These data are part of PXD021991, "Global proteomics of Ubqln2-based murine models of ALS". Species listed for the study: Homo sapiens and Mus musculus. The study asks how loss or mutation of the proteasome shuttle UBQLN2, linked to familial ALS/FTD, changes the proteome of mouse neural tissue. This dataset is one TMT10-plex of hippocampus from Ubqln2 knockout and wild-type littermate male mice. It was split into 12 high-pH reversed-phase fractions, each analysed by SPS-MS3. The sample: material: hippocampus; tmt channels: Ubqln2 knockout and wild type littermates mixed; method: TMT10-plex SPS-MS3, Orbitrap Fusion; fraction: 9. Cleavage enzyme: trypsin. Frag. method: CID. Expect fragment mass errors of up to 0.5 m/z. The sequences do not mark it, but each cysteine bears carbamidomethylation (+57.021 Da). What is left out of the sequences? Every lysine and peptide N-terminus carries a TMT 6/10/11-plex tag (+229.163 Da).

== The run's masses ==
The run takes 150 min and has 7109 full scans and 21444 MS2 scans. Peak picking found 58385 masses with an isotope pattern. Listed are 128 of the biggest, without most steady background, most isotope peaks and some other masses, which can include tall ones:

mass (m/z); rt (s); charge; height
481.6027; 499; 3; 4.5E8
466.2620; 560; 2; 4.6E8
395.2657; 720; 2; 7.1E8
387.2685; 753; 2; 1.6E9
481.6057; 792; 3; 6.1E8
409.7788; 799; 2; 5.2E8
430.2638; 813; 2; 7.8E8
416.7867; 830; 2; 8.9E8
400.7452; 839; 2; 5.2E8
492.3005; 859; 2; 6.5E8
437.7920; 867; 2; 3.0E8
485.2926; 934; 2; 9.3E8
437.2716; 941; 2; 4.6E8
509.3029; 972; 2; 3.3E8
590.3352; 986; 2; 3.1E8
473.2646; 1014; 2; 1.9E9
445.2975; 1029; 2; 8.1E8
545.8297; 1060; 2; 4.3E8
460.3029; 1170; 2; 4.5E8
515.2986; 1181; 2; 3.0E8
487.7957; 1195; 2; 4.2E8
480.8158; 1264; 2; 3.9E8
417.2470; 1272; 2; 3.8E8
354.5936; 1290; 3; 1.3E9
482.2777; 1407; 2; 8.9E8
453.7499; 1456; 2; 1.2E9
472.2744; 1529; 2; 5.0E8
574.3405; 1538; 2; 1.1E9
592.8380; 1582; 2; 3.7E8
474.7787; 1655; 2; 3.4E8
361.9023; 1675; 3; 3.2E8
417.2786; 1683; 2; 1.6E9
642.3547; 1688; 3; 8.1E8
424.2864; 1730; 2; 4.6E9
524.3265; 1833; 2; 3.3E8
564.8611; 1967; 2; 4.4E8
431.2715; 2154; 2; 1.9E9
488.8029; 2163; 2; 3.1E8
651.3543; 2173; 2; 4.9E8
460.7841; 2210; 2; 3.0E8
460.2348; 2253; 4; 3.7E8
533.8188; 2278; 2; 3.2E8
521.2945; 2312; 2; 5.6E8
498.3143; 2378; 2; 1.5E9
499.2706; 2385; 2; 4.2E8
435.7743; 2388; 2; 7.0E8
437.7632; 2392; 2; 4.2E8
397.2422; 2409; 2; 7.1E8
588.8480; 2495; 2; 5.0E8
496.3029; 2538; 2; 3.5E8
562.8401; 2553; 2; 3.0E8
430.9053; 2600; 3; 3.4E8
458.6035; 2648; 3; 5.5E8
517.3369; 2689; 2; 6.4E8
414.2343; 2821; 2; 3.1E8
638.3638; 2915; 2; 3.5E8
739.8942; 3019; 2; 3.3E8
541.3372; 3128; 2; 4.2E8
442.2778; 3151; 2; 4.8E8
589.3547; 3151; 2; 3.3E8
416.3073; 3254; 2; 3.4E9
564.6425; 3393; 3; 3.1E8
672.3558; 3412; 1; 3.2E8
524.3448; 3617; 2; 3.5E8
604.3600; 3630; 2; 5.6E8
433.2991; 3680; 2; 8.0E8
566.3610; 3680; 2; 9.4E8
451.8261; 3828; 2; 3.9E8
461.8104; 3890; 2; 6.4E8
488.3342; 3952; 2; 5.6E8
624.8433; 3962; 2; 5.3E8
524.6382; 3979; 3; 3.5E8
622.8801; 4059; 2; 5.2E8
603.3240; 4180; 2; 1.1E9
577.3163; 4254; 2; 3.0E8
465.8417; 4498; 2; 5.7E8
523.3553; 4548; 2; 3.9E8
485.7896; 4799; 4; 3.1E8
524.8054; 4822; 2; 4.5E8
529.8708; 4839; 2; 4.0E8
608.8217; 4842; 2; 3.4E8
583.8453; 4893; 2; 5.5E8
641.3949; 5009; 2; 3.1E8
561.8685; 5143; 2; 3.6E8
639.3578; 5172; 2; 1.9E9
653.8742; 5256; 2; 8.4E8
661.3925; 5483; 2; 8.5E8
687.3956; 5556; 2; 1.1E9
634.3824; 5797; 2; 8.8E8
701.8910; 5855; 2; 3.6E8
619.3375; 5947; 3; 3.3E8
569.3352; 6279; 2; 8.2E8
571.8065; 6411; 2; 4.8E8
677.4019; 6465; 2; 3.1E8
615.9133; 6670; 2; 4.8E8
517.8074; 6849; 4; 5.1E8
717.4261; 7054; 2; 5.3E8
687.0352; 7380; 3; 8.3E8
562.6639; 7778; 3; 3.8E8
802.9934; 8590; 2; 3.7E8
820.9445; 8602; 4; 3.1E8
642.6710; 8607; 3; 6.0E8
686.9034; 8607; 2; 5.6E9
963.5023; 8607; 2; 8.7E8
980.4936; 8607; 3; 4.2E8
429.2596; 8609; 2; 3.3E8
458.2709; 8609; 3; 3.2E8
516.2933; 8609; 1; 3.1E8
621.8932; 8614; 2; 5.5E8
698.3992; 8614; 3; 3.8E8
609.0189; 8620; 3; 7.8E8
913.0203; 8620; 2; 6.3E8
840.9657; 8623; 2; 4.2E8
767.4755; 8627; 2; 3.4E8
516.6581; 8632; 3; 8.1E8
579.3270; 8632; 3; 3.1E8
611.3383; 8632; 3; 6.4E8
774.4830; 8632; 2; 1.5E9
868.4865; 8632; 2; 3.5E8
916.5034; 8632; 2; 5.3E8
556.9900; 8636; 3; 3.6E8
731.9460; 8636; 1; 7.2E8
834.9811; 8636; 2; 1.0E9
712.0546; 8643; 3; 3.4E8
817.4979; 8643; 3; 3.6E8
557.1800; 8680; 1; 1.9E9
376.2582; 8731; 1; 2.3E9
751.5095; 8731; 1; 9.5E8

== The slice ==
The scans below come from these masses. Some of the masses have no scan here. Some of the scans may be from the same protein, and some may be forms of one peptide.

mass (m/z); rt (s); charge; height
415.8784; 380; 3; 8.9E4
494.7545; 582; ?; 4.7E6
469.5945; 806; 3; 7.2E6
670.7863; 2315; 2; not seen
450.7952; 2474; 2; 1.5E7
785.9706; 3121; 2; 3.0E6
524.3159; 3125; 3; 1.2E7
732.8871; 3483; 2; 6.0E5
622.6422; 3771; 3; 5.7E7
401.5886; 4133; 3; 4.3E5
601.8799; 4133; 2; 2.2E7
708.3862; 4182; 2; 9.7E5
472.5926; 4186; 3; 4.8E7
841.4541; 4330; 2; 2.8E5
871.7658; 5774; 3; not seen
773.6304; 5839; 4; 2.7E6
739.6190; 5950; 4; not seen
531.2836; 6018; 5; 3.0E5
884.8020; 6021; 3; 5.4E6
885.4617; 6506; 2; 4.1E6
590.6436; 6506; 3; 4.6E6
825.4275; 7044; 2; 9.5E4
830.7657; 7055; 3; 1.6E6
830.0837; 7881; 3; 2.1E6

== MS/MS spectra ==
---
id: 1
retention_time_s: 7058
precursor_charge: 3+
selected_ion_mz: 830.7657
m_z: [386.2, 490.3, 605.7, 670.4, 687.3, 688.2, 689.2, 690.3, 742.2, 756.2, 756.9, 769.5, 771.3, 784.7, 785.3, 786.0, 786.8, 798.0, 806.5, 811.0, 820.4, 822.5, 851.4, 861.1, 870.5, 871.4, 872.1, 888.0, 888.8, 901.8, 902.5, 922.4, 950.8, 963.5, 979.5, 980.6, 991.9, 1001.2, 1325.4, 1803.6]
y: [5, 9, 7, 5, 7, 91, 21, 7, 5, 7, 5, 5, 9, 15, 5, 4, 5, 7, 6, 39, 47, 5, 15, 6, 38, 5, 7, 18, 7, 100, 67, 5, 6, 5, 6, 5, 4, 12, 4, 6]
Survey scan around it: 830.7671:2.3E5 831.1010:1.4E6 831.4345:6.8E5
Possible peptides: {"HYLQVPQDDWGAYPTGGK": "99%"}
Peak labels: 901.8 b13^2+ | 688.2 y5 | 820.4 b12^2+ | 811.0 y13^2+ | 870.5 b5 | 689.2 y5 M+1 | 851.4 y6 | 784.7 b11^2+ | 1001.2 b15^2+ | 771.3 b4 | 490.3 y3 | 756.2 b10^2+ | 605.7 b8^2+ | 979.5 y8 | 670.4 y5-18 | 922.4 y7 | 871.4 b5 M+1 | 386.2 b4^2+ | 991.9 b15-18^2+

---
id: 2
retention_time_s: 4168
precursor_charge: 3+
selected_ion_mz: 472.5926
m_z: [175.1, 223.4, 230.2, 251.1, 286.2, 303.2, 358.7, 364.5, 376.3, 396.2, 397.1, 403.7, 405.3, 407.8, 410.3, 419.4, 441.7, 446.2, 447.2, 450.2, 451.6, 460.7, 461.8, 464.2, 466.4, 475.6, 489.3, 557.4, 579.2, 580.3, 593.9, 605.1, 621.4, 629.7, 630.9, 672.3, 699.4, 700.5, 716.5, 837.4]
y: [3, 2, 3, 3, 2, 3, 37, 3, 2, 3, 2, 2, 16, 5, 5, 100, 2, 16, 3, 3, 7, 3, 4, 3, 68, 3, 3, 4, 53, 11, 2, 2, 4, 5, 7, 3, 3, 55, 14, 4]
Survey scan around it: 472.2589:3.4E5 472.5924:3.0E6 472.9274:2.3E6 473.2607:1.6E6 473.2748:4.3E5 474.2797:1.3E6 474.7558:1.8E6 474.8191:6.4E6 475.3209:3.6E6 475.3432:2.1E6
Possible peptides: {"PFPEHLYQR": "99%"}
Peak labels: 419.4 b5^2+ | 466.4 y3 | 700.5 b4 | 579.2 y4 | 358.7 y5^2+ | 446.2 a2 | 716.5 y5 | 580.3 y4 M+1 | 621.4 b8^2+ | 557.4 b7^2+ | 837.4 b5 | 303.2 y2 | 175.1 y1

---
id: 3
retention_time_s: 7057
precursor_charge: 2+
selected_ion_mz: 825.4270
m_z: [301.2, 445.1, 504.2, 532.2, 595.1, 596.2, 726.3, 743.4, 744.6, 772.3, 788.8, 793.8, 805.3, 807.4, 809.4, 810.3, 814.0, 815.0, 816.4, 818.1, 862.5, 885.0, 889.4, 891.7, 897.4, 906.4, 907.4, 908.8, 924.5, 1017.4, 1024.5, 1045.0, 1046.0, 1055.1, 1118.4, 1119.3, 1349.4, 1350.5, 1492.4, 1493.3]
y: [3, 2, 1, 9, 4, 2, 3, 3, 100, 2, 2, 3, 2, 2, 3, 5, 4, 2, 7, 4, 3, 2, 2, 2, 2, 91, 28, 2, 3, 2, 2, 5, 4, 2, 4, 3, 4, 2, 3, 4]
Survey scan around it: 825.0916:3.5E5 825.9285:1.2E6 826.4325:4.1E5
Possible peptides: {"ASGSPDPTISWFR": "99%"}
Peak labels: 744.6 b6 | 906.4 y7 | 907.4 y7 M+1 | 532.2 b4 | 816.4 p-18^2+ | 1349.4 y12 | 1118.4 y9 | 595.1 y4 | 1119.3 y9 M+1 | 924.5 b8-18 | 301.2 b1 | 726.3 b6-18 | 809.4 y6 | 1350.5 y12 M+1 | 445.1 b3

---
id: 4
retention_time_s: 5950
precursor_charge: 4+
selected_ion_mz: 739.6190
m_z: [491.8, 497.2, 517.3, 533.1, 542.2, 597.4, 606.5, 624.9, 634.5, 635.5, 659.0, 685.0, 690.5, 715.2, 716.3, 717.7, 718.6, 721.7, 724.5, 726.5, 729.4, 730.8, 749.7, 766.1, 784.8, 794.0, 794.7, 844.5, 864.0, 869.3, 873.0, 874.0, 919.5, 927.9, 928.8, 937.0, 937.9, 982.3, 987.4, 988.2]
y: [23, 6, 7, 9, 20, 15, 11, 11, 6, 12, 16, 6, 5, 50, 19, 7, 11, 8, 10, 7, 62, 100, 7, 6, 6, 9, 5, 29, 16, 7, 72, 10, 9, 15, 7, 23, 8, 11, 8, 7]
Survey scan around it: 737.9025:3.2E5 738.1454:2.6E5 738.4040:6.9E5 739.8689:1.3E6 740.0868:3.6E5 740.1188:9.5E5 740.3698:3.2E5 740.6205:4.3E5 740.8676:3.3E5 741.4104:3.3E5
Possible peptides: {"AESPTPGLTQGTEPGAGQEGAMFVHTR": "90%"}
Peak labels: 873.0 y17^2+ | 729.4 y14^2+ | 715.2 b5 | 844.5 y16^2+ | 937.0 y18^2+ | 716.3 b5 M+1 | 659.0 y5 or y19^3+ | 982.3 b8 | 624.9 y18^3+ | 794.0 y15^2+ | 987.4 y19^2+ | 869.3 b7 | 517.3 b3 | 749.7 b13^2+ | 784.8 y15-18^2+

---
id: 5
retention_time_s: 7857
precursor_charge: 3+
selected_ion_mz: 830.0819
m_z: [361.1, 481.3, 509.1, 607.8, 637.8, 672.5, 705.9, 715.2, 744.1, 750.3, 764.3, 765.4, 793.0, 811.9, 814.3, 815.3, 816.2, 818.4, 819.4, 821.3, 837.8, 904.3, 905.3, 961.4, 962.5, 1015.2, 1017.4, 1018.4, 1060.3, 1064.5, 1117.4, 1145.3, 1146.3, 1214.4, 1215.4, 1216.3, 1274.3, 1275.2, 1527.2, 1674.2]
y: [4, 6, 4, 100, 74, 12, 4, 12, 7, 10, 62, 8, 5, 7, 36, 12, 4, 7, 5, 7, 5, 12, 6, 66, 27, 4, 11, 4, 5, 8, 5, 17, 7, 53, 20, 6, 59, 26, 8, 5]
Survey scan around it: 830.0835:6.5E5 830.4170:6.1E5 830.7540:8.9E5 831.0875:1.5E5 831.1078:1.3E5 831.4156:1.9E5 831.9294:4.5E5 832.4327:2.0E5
Possible peptides: {"QDGTLCLQEPGVFPQEVADR": "99%"}
Peak labels: 607.8 y11^2+ | 637.8 b9^2+ | 961.4 y8 | 764.3 b12^2+ | 1274.3 b9 | 1214.4 y11 | 814.3 y7 | 962.5 y8 M+1 | 1275.2 b9 M+1 | 1215.4 y11 M+1 | 1145.3 b8 | 815.3 y7 M+1 | 904.3 b6 | 715.2 b11^2+ | 672.5 y12^2+ | 1017.4 b7 | 1064.5 b17^2+ | 1146.3 b8 M+1 | 744.1 b5 | 905.3 b6 M+1 | 481.3 y8^2+ | 837.8 b13^2+ | 793.0 y14^2+ | 1117.4 y10 | 1060.3 y9 | 361.1 y3 | 705.9 b11-18^2+ | 509.1 b7^2+ | 1018.4 b7 M+1

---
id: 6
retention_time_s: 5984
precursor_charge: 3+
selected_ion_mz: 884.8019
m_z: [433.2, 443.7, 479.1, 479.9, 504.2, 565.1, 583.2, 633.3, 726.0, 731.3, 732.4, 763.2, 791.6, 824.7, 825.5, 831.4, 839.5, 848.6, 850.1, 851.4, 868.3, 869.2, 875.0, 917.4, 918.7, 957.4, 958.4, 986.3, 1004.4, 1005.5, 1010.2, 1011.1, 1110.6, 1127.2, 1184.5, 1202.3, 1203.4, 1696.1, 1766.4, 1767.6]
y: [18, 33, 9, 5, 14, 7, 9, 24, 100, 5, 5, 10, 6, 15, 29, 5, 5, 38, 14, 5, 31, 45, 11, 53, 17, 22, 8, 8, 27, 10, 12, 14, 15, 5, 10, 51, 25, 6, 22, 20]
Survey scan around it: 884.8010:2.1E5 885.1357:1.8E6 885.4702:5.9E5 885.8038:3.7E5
Possible peptides: {"SQGGGDSVSPTPPEGLAPGVEAGK": "90%"}
Peak labels: 726.0 y13^2+ | 917.4 b8 | 1202.3 b11 | 848.6 b16^2+ | 443.7 y7^2+ | 868.3 y16^2+ | 1004.4 b9 | 1203.4 b11 M+1 | 633.3 y4 | 957.4 y8 | 433.2 y2 | 824.7 y15^2+ | 1110.6 b22^2+ or y10-17 | 504.2 y3 | 1010.2 b20^2+ or y19-18^2+ | 875.0 b17-18^2+ | 1184.5 b11-18 | 1005.5 b9 M+1 | 763.2 b14^2+ | 479.1 y8^2+ | 958.4 y8 M+1 | 986.3 b9-18 | 791.6 b15^2+ | 839.5 b16-18^2+ | 731.3 b6 | 732.4 y5

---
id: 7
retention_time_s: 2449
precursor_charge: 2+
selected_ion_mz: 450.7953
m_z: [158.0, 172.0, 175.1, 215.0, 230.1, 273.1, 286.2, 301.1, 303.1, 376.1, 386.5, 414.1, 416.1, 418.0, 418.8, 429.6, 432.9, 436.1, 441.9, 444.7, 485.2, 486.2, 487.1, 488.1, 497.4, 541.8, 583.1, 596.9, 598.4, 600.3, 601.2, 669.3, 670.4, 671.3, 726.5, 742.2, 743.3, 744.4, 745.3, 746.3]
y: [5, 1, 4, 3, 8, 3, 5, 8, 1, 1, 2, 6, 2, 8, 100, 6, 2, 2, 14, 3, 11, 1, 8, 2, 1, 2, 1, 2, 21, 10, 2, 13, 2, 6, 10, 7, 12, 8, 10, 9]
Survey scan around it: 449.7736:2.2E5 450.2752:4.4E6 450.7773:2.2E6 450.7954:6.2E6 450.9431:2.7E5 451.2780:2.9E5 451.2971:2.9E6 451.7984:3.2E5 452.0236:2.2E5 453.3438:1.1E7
Possible peptides: {"AIAIAGR": "90%", "ALALAGR": "5%"}
Mass alone cannot separate the I and L versions.
Peak labels, assuming the first: 598.4 b4 | 441.9 p-18^2+ | 669.3 b5 | 485.2 b3 | 600.3 y6 | 726.5 b6 | 301.1 b1 | 487.1 y5 | 414.1 b2 | 158.0 y1-17 | 175.1 y1 | 273.1 a1 | 215.0 y2-17 | 416.1 y4 | 670.4 b5 M+1 | 488.1 y5 M+1 | 601.2 y6 M+1 | 486.2 b3 M+1

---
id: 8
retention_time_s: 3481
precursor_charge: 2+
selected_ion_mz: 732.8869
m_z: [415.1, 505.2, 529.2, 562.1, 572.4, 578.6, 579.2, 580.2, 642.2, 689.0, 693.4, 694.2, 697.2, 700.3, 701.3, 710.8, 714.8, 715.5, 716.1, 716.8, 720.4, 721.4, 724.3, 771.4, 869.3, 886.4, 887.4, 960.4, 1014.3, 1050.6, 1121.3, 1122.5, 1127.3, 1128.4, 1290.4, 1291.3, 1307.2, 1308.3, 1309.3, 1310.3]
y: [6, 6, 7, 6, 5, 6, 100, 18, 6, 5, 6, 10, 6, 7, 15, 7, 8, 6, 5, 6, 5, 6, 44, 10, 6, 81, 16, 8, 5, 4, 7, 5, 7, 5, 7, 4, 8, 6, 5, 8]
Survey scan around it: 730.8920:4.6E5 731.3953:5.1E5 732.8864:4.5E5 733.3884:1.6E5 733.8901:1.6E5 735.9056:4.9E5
Possible peptides: {"NANIEDAGIYR": "99%"}
Peak labels: 579.2 y5 | 886.4 b6 | 580.2 y5 M+1 | 887.4 b6 M+1 | 771.4 b5 | 694.2 y6 | 529.2 b3 | 1290.4 b10 | 1121.3 y10 | 1127.3 b9 | 642.2 b4 | 415.1 b2 | 869.3 b6-17 | 562.1 y5-17 | 1014.3 b8 | 1128.4 b9 M+1 | 1122.5 y10 M+1 | 1291.3 b10 M+1 | 1050.6 y9

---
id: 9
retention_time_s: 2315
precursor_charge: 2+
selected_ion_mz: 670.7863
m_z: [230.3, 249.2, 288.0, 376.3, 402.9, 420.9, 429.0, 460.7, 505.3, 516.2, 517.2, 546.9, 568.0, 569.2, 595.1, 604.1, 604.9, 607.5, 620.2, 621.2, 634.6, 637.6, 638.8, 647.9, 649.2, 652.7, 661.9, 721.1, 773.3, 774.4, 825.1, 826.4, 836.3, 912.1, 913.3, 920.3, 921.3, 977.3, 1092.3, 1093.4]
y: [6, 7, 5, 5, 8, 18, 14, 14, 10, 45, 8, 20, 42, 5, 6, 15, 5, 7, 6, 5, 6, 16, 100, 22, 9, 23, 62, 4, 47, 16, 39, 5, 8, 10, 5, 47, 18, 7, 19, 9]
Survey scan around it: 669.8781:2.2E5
Possible peptides: {"AQSPCFGDDD": "99%"}
Peak labels: 661.9 p-18^2+ | 920.3 b6 | 773.3 b5 | 516.2 b3 | 568.0 y5 | 825.1 y7 | 1092.3 b8 | 420.9 y4 | 921.3 b6 M+1 | 774.4 b5 M+1 | 429.0 b2 | 912.1 y8 | 1093.4 b8 M+1 | 517.2 b3 M+1 | 402.9 y4-18 | 977.3 b7 | 595.1 b4-18 | 569.2 y5 M+1

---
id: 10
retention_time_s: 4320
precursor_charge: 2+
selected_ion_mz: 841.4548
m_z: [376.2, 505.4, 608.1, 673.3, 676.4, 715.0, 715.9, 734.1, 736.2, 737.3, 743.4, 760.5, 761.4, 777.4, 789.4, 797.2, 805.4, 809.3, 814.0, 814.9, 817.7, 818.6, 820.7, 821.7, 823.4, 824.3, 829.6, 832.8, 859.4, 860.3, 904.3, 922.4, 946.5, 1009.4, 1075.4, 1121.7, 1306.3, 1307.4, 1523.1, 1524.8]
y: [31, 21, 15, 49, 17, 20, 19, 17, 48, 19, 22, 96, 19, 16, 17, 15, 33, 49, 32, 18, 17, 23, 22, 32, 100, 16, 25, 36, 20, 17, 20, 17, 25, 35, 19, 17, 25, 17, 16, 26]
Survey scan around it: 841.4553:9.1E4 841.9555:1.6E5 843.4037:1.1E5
Possible peptides: {"CFAQSVSPAEK": "99%"}
Peak labels: 823.4 b5 | 760.5 y5 | 673.3 y4 | 736.2 b4 | 832.8 p-18^2+ | 1009.4 b7 | 805.4 b5-18 | 376.2 y1 | 946.5 y7 | 859.4 y6 | 904.3 b6-18 | 737.3 b4 M+1 | 761.4 y5 M+1 | 922.4 b6 | 824.3 b5 M+1 | 608.1 b3

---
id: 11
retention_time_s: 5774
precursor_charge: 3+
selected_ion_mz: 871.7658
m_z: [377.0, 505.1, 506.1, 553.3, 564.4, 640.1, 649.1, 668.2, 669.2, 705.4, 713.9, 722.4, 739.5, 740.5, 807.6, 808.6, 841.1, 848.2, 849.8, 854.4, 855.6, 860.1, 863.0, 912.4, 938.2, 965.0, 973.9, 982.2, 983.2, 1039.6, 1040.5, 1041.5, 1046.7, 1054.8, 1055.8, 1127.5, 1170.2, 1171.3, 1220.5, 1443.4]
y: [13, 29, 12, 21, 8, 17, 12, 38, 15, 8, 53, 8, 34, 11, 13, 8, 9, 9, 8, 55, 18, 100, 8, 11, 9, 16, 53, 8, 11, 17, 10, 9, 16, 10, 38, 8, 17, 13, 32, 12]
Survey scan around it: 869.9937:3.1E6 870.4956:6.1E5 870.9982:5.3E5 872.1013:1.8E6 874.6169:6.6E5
Possible peptides: {"PLISVTAQSSTESTQDAYQDSR": "90%"}
Peak labels: 854.4 y7 | 973.9 b17^2+ | 668.2 y5 | 739.5 b5 or y6 | 1220.5 b21^2+ | 505.1 y4 | 553.3 b3 | 855.6 y7 M+1 | 1039.6 b8 | 640.1 b4 | 1170.2 y10 | 669.2 y5 M+1 | 1171.3 y10 M+1 | 807.6 b14-18^2+ | 377.0 y3 | 506.1 y4 M+1 | 1443.4 b12 | 1054.8 b18^2+ | 1040.5 b8 M+1 | 938.2 b16^2+ or y17^2+ | 982.2 y8

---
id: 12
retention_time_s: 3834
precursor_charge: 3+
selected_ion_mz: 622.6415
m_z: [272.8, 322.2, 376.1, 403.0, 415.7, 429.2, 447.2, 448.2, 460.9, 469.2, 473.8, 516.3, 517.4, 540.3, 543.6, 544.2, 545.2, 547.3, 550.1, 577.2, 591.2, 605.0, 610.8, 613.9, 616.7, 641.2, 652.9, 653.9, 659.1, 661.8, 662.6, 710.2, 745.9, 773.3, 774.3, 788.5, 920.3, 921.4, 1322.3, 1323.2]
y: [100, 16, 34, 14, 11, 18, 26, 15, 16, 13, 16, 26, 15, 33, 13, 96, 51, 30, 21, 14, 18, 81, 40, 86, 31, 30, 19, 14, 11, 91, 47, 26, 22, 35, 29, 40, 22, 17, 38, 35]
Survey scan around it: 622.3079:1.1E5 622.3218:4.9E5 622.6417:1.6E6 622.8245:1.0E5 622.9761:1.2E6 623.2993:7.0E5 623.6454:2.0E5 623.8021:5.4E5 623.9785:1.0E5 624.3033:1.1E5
Against scan 9, the neutral mass is about 525.34 Da heavier. Shared peaks include scan 9's b3, b5 and b6.
Possible peptides: {"AQSPCFGDDDPAK": "99%"}
Peak labels: 272.8 y3^2+ | 544.2 y3 | 661.8 b10^2+ | 1322.3 b10 | 1323.2 b10 M+1 | 773.3 b5 | 376.1 y1 | 616.7 p-18^3+ | 547.3 y8^2+ | 774.3 y5 | 447.2 y2 | 516.3 b3 | 710.2 b11^2+ or y11-18^2+ | 745.9 b12^2+ | 920.3 b6 | 652.9 b10-18^2+ | 429.2 b2 or y2-18 | 460.9 b6^2+ | 473.8 y7^2+

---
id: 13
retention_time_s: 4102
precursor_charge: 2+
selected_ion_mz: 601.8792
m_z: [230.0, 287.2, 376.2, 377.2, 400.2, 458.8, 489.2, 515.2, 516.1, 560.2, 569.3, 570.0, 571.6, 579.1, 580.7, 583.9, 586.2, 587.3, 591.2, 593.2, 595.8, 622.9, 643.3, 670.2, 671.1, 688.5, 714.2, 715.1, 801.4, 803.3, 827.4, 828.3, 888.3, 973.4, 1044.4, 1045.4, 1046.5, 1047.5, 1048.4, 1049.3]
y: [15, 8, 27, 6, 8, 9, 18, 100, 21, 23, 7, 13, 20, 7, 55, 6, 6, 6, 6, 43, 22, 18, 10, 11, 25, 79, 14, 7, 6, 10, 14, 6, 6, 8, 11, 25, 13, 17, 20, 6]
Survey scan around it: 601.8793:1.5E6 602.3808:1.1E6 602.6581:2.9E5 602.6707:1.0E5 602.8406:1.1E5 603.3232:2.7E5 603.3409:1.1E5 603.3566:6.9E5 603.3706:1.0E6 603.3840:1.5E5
Possible peptides: {"GLDQALK": "99%"}
Peak labels: 515.2 b3 | 688.5 y4 | 593.2 p-18^2+ | 376.2 y1 | 560.2 y3 | 516.1 b3 M+1 | 489.2 y2 | 714.2 b5 | 827.4 b6 | 803.3 y5 | 643.3 b4 | 458.8 y6^2+ | 287.2 b1 | 400.2 b2 | 715.1 b5 M+1 | 828.3 b6 M+1 | 377.2 y1 M+1

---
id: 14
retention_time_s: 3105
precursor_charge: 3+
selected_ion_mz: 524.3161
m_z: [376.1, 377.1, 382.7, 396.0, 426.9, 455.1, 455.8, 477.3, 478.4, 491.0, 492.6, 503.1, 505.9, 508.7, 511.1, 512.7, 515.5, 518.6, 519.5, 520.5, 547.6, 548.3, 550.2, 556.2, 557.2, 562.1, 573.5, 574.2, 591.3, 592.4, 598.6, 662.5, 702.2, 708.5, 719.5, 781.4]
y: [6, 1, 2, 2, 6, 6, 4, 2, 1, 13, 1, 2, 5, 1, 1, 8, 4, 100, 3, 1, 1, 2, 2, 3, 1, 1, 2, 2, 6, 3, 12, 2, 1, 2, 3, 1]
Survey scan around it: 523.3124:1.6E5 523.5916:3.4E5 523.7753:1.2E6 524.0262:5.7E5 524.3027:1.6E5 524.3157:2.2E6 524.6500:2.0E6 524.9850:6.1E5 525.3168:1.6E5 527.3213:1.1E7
Possible peptides: {"AIAAPQAGANTK": "99%"}
Peak labels: 518.6 p-18^3+ | 491.0 b9^2+ | 598.6 b11^2+ | 376.1 y1 | 426.9 b7^2+ | 591.3 y3 | 556.2 b4 | 592.4 y3 M+1 | 719.5 y5 | 477.3 y2 | 662.5 y4 | 377.1 y1 M+1 | 557.2 b4 M+1 | 478.4 y2 M+1

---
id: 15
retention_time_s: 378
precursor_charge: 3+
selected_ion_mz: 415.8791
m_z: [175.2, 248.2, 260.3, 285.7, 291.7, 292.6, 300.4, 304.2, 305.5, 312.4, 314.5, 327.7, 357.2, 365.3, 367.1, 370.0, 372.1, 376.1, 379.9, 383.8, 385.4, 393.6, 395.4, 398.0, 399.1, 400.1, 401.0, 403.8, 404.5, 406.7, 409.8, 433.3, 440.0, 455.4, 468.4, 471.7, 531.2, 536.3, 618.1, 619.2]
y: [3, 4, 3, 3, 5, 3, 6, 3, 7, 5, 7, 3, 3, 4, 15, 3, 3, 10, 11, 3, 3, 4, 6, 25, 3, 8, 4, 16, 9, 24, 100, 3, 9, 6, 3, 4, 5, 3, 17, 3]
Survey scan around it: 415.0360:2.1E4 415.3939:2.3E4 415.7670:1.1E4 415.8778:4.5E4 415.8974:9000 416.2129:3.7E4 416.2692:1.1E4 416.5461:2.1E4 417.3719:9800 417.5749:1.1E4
Possible peptides: {"HTCSNLER": "98%"}
Peak labels: 409.8 p-18^3+ | 618.1 y5 | 367.1 b1 | 440.0 y7^2+ or a2 | 400.1 y3-17 | 531.2 y4 | 471.7 b6^2+ | 175.2 y1 | 619.2 y5 M+1 | 304.2 y2 | 536.3 b7^2+

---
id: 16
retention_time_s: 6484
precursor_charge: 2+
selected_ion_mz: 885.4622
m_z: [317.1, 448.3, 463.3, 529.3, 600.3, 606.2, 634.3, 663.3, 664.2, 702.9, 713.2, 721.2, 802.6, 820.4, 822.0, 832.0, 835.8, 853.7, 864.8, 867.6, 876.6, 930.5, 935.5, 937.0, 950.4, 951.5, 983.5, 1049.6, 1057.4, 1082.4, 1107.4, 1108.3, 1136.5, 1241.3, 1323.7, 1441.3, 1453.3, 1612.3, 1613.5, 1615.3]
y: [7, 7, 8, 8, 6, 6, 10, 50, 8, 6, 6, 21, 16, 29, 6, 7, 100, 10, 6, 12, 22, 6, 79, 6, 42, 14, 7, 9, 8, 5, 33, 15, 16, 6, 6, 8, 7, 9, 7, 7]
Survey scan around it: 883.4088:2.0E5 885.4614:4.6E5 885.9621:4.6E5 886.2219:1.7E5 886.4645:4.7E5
Possible peptides: {"SMWSVN(deam)GDSISK": "99%"}
Peak labels: 835.8 y6 | 935.5 b6 | 663.3 y4 | 950.4 y7 | 1107.4 b8 | 820.4 b5 | 876.6 p-18^2+ | 721.2 b4 | 1136.5 y9 | 1108.3 b8 M+1 | 951.5 y7 M+1 | 634.3 b3 | 1049.6 y8 | 664.2 y4 M+1 | 463.3 y2 | 448.3 b2 | 317.1 b1 | 606.2 a3

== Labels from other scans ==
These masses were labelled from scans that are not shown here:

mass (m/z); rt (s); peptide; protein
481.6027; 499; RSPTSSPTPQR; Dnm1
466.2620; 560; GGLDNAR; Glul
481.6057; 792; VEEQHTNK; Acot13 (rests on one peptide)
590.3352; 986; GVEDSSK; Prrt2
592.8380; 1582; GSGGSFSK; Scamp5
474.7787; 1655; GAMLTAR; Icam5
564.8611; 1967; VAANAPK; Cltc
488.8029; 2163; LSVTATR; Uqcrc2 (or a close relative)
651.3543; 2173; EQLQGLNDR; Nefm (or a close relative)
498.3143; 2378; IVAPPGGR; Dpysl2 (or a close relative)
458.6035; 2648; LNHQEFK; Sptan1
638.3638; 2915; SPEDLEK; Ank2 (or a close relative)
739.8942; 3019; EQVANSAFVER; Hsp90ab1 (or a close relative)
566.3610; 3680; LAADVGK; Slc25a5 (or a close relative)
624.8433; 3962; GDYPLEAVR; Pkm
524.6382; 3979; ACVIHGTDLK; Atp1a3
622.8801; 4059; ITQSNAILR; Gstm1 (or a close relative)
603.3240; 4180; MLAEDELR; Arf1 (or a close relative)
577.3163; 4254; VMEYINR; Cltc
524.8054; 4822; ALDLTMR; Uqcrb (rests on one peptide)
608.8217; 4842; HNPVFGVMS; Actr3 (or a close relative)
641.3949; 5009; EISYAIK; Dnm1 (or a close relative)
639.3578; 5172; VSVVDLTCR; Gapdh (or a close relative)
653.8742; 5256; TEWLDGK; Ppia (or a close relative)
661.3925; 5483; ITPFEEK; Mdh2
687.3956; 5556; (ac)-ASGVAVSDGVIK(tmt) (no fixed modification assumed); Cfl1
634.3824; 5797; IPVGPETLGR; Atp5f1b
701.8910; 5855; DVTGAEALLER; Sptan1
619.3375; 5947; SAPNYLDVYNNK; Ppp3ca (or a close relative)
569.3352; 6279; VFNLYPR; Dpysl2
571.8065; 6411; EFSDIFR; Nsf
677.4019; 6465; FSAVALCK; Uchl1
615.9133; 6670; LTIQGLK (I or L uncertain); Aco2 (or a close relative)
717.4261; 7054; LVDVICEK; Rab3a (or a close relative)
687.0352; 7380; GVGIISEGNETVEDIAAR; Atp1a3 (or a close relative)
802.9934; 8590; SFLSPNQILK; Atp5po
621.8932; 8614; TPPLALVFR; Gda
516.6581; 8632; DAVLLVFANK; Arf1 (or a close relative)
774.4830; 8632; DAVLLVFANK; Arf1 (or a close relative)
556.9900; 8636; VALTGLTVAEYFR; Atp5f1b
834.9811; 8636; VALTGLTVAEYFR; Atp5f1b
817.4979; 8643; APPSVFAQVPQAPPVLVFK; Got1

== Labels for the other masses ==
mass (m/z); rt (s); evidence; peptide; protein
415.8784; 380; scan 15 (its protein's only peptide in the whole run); HTCSNLER; Clvs1 (rests on one peptide)
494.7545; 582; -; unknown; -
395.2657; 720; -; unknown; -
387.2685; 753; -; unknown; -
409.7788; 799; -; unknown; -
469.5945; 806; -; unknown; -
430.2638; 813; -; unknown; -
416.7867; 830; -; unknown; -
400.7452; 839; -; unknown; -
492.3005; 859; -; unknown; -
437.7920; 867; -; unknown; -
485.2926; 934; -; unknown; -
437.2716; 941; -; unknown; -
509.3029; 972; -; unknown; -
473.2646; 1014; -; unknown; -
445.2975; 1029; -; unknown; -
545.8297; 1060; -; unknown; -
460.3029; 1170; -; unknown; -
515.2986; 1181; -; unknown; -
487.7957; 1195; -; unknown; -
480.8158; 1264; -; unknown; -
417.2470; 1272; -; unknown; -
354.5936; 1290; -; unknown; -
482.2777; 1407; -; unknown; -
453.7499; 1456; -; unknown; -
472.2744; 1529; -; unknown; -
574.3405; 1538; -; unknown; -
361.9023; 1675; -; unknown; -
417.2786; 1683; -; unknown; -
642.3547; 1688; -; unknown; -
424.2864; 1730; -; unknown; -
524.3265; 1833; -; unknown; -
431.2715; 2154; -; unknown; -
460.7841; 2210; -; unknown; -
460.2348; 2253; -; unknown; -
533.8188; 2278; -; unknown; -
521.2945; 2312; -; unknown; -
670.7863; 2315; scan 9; AQSPCFGDDD; Scrn1
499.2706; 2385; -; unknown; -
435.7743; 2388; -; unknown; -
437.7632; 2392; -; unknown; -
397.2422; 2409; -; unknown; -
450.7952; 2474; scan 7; AIAIAGR; Crmp1 (or a close relative)
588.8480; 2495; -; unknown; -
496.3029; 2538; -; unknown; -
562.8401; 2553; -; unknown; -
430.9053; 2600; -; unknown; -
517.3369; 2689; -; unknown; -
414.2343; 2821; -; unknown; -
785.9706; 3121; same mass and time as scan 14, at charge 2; AIAAPQAGANTK; Zc2hc1a
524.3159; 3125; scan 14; AIAAPQAGANTK; Zc2hc1a
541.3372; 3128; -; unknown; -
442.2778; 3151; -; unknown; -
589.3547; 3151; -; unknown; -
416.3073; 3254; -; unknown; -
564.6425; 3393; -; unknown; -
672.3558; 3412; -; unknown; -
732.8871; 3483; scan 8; NANIEDAGIYR; Ncam2
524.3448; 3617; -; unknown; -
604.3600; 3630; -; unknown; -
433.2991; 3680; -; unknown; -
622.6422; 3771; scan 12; AQSPCFGDDDPAK; Scrn1
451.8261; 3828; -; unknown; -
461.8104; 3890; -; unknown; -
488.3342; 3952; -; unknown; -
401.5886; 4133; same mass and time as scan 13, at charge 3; GLDQALK; Zc2hc1a
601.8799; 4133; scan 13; GLDQALK; Zc2hc1a
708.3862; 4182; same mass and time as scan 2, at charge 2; PFPEHLYQR; Crmp1
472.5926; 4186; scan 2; PFPEHLYQR; Crmp1
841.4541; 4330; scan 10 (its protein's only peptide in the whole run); CFAQSVSPAEK; Fscn1 (rests on one peptide)
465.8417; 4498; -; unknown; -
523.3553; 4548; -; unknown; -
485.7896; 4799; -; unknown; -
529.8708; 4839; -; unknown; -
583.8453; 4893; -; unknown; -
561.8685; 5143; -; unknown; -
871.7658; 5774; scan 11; PLISVTAQSSTESTQDAYQDSR; Dlgap2
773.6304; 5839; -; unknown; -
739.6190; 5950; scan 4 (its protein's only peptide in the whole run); AESPTPGLTQGTEPGAGQEGAMFVHTR; Mon1a (rests on one peptide)
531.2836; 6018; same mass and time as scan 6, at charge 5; SQGGGDSVSPTPPEGLAPGVEAGK; Abr
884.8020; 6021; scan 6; SQGGGDSVSPTPPEGLAPGVEAGK; Abr
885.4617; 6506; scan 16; SMWSVN(deam)GDSISK; Synj1
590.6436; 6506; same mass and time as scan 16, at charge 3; SMWSVN(deam)GDSISK; Synj1
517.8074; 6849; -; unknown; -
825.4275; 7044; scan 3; ASGSPDPTISWFR; Ncam2
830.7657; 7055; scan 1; HYLQVPQDDWGAYPTGGK; Dlgap2
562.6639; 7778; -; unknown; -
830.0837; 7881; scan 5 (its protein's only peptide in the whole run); QDGTLCLQEPGVFPQEVADR; Zyg11b (rests on one peptide)
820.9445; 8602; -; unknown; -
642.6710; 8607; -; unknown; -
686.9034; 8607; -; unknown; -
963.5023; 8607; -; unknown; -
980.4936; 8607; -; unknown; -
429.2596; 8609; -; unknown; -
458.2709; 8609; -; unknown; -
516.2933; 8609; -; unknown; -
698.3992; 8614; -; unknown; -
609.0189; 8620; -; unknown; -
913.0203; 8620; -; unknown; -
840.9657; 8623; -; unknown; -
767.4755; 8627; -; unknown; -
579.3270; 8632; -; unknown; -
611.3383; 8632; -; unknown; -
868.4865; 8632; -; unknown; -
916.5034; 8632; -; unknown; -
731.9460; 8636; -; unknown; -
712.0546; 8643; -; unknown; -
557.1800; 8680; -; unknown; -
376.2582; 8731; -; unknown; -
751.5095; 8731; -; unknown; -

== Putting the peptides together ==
- Scans 1 and 11: 2 peptides of Disks large-associated protein 2 (Dlgap2, Q8BJ42). These scans cover residues 410-427 and 628-649 of its 1059 residues.
- Scans 2 and 7: 2 peptides of Dihydropyrimidinase-related protein 1 (Crmp1, P97427). These scans cover residues 239-245 and 473-481 of its 572 residues. 1 of the peptides could also come from a close relative.
- Scans 3 and 8: 2 peptides of Neural cell adhesion molecule 2 (Ncam2, O35136). These scans cover residues 82-92 and 234-246 of its 837 residues.
- Scans 9 and 12: 2 peptides of Secernin-1 (Scrn1, Q9CZC8). These scans cover residues 320-332 of its 414 residues.
- Scans 13 and 14: 2 peptides of Zinc finger C2HC domain-containing protein 1A (Zc2hc1a, Q8BJH1). These scans cover residues 96-102 and 227-238 of its 324 residues.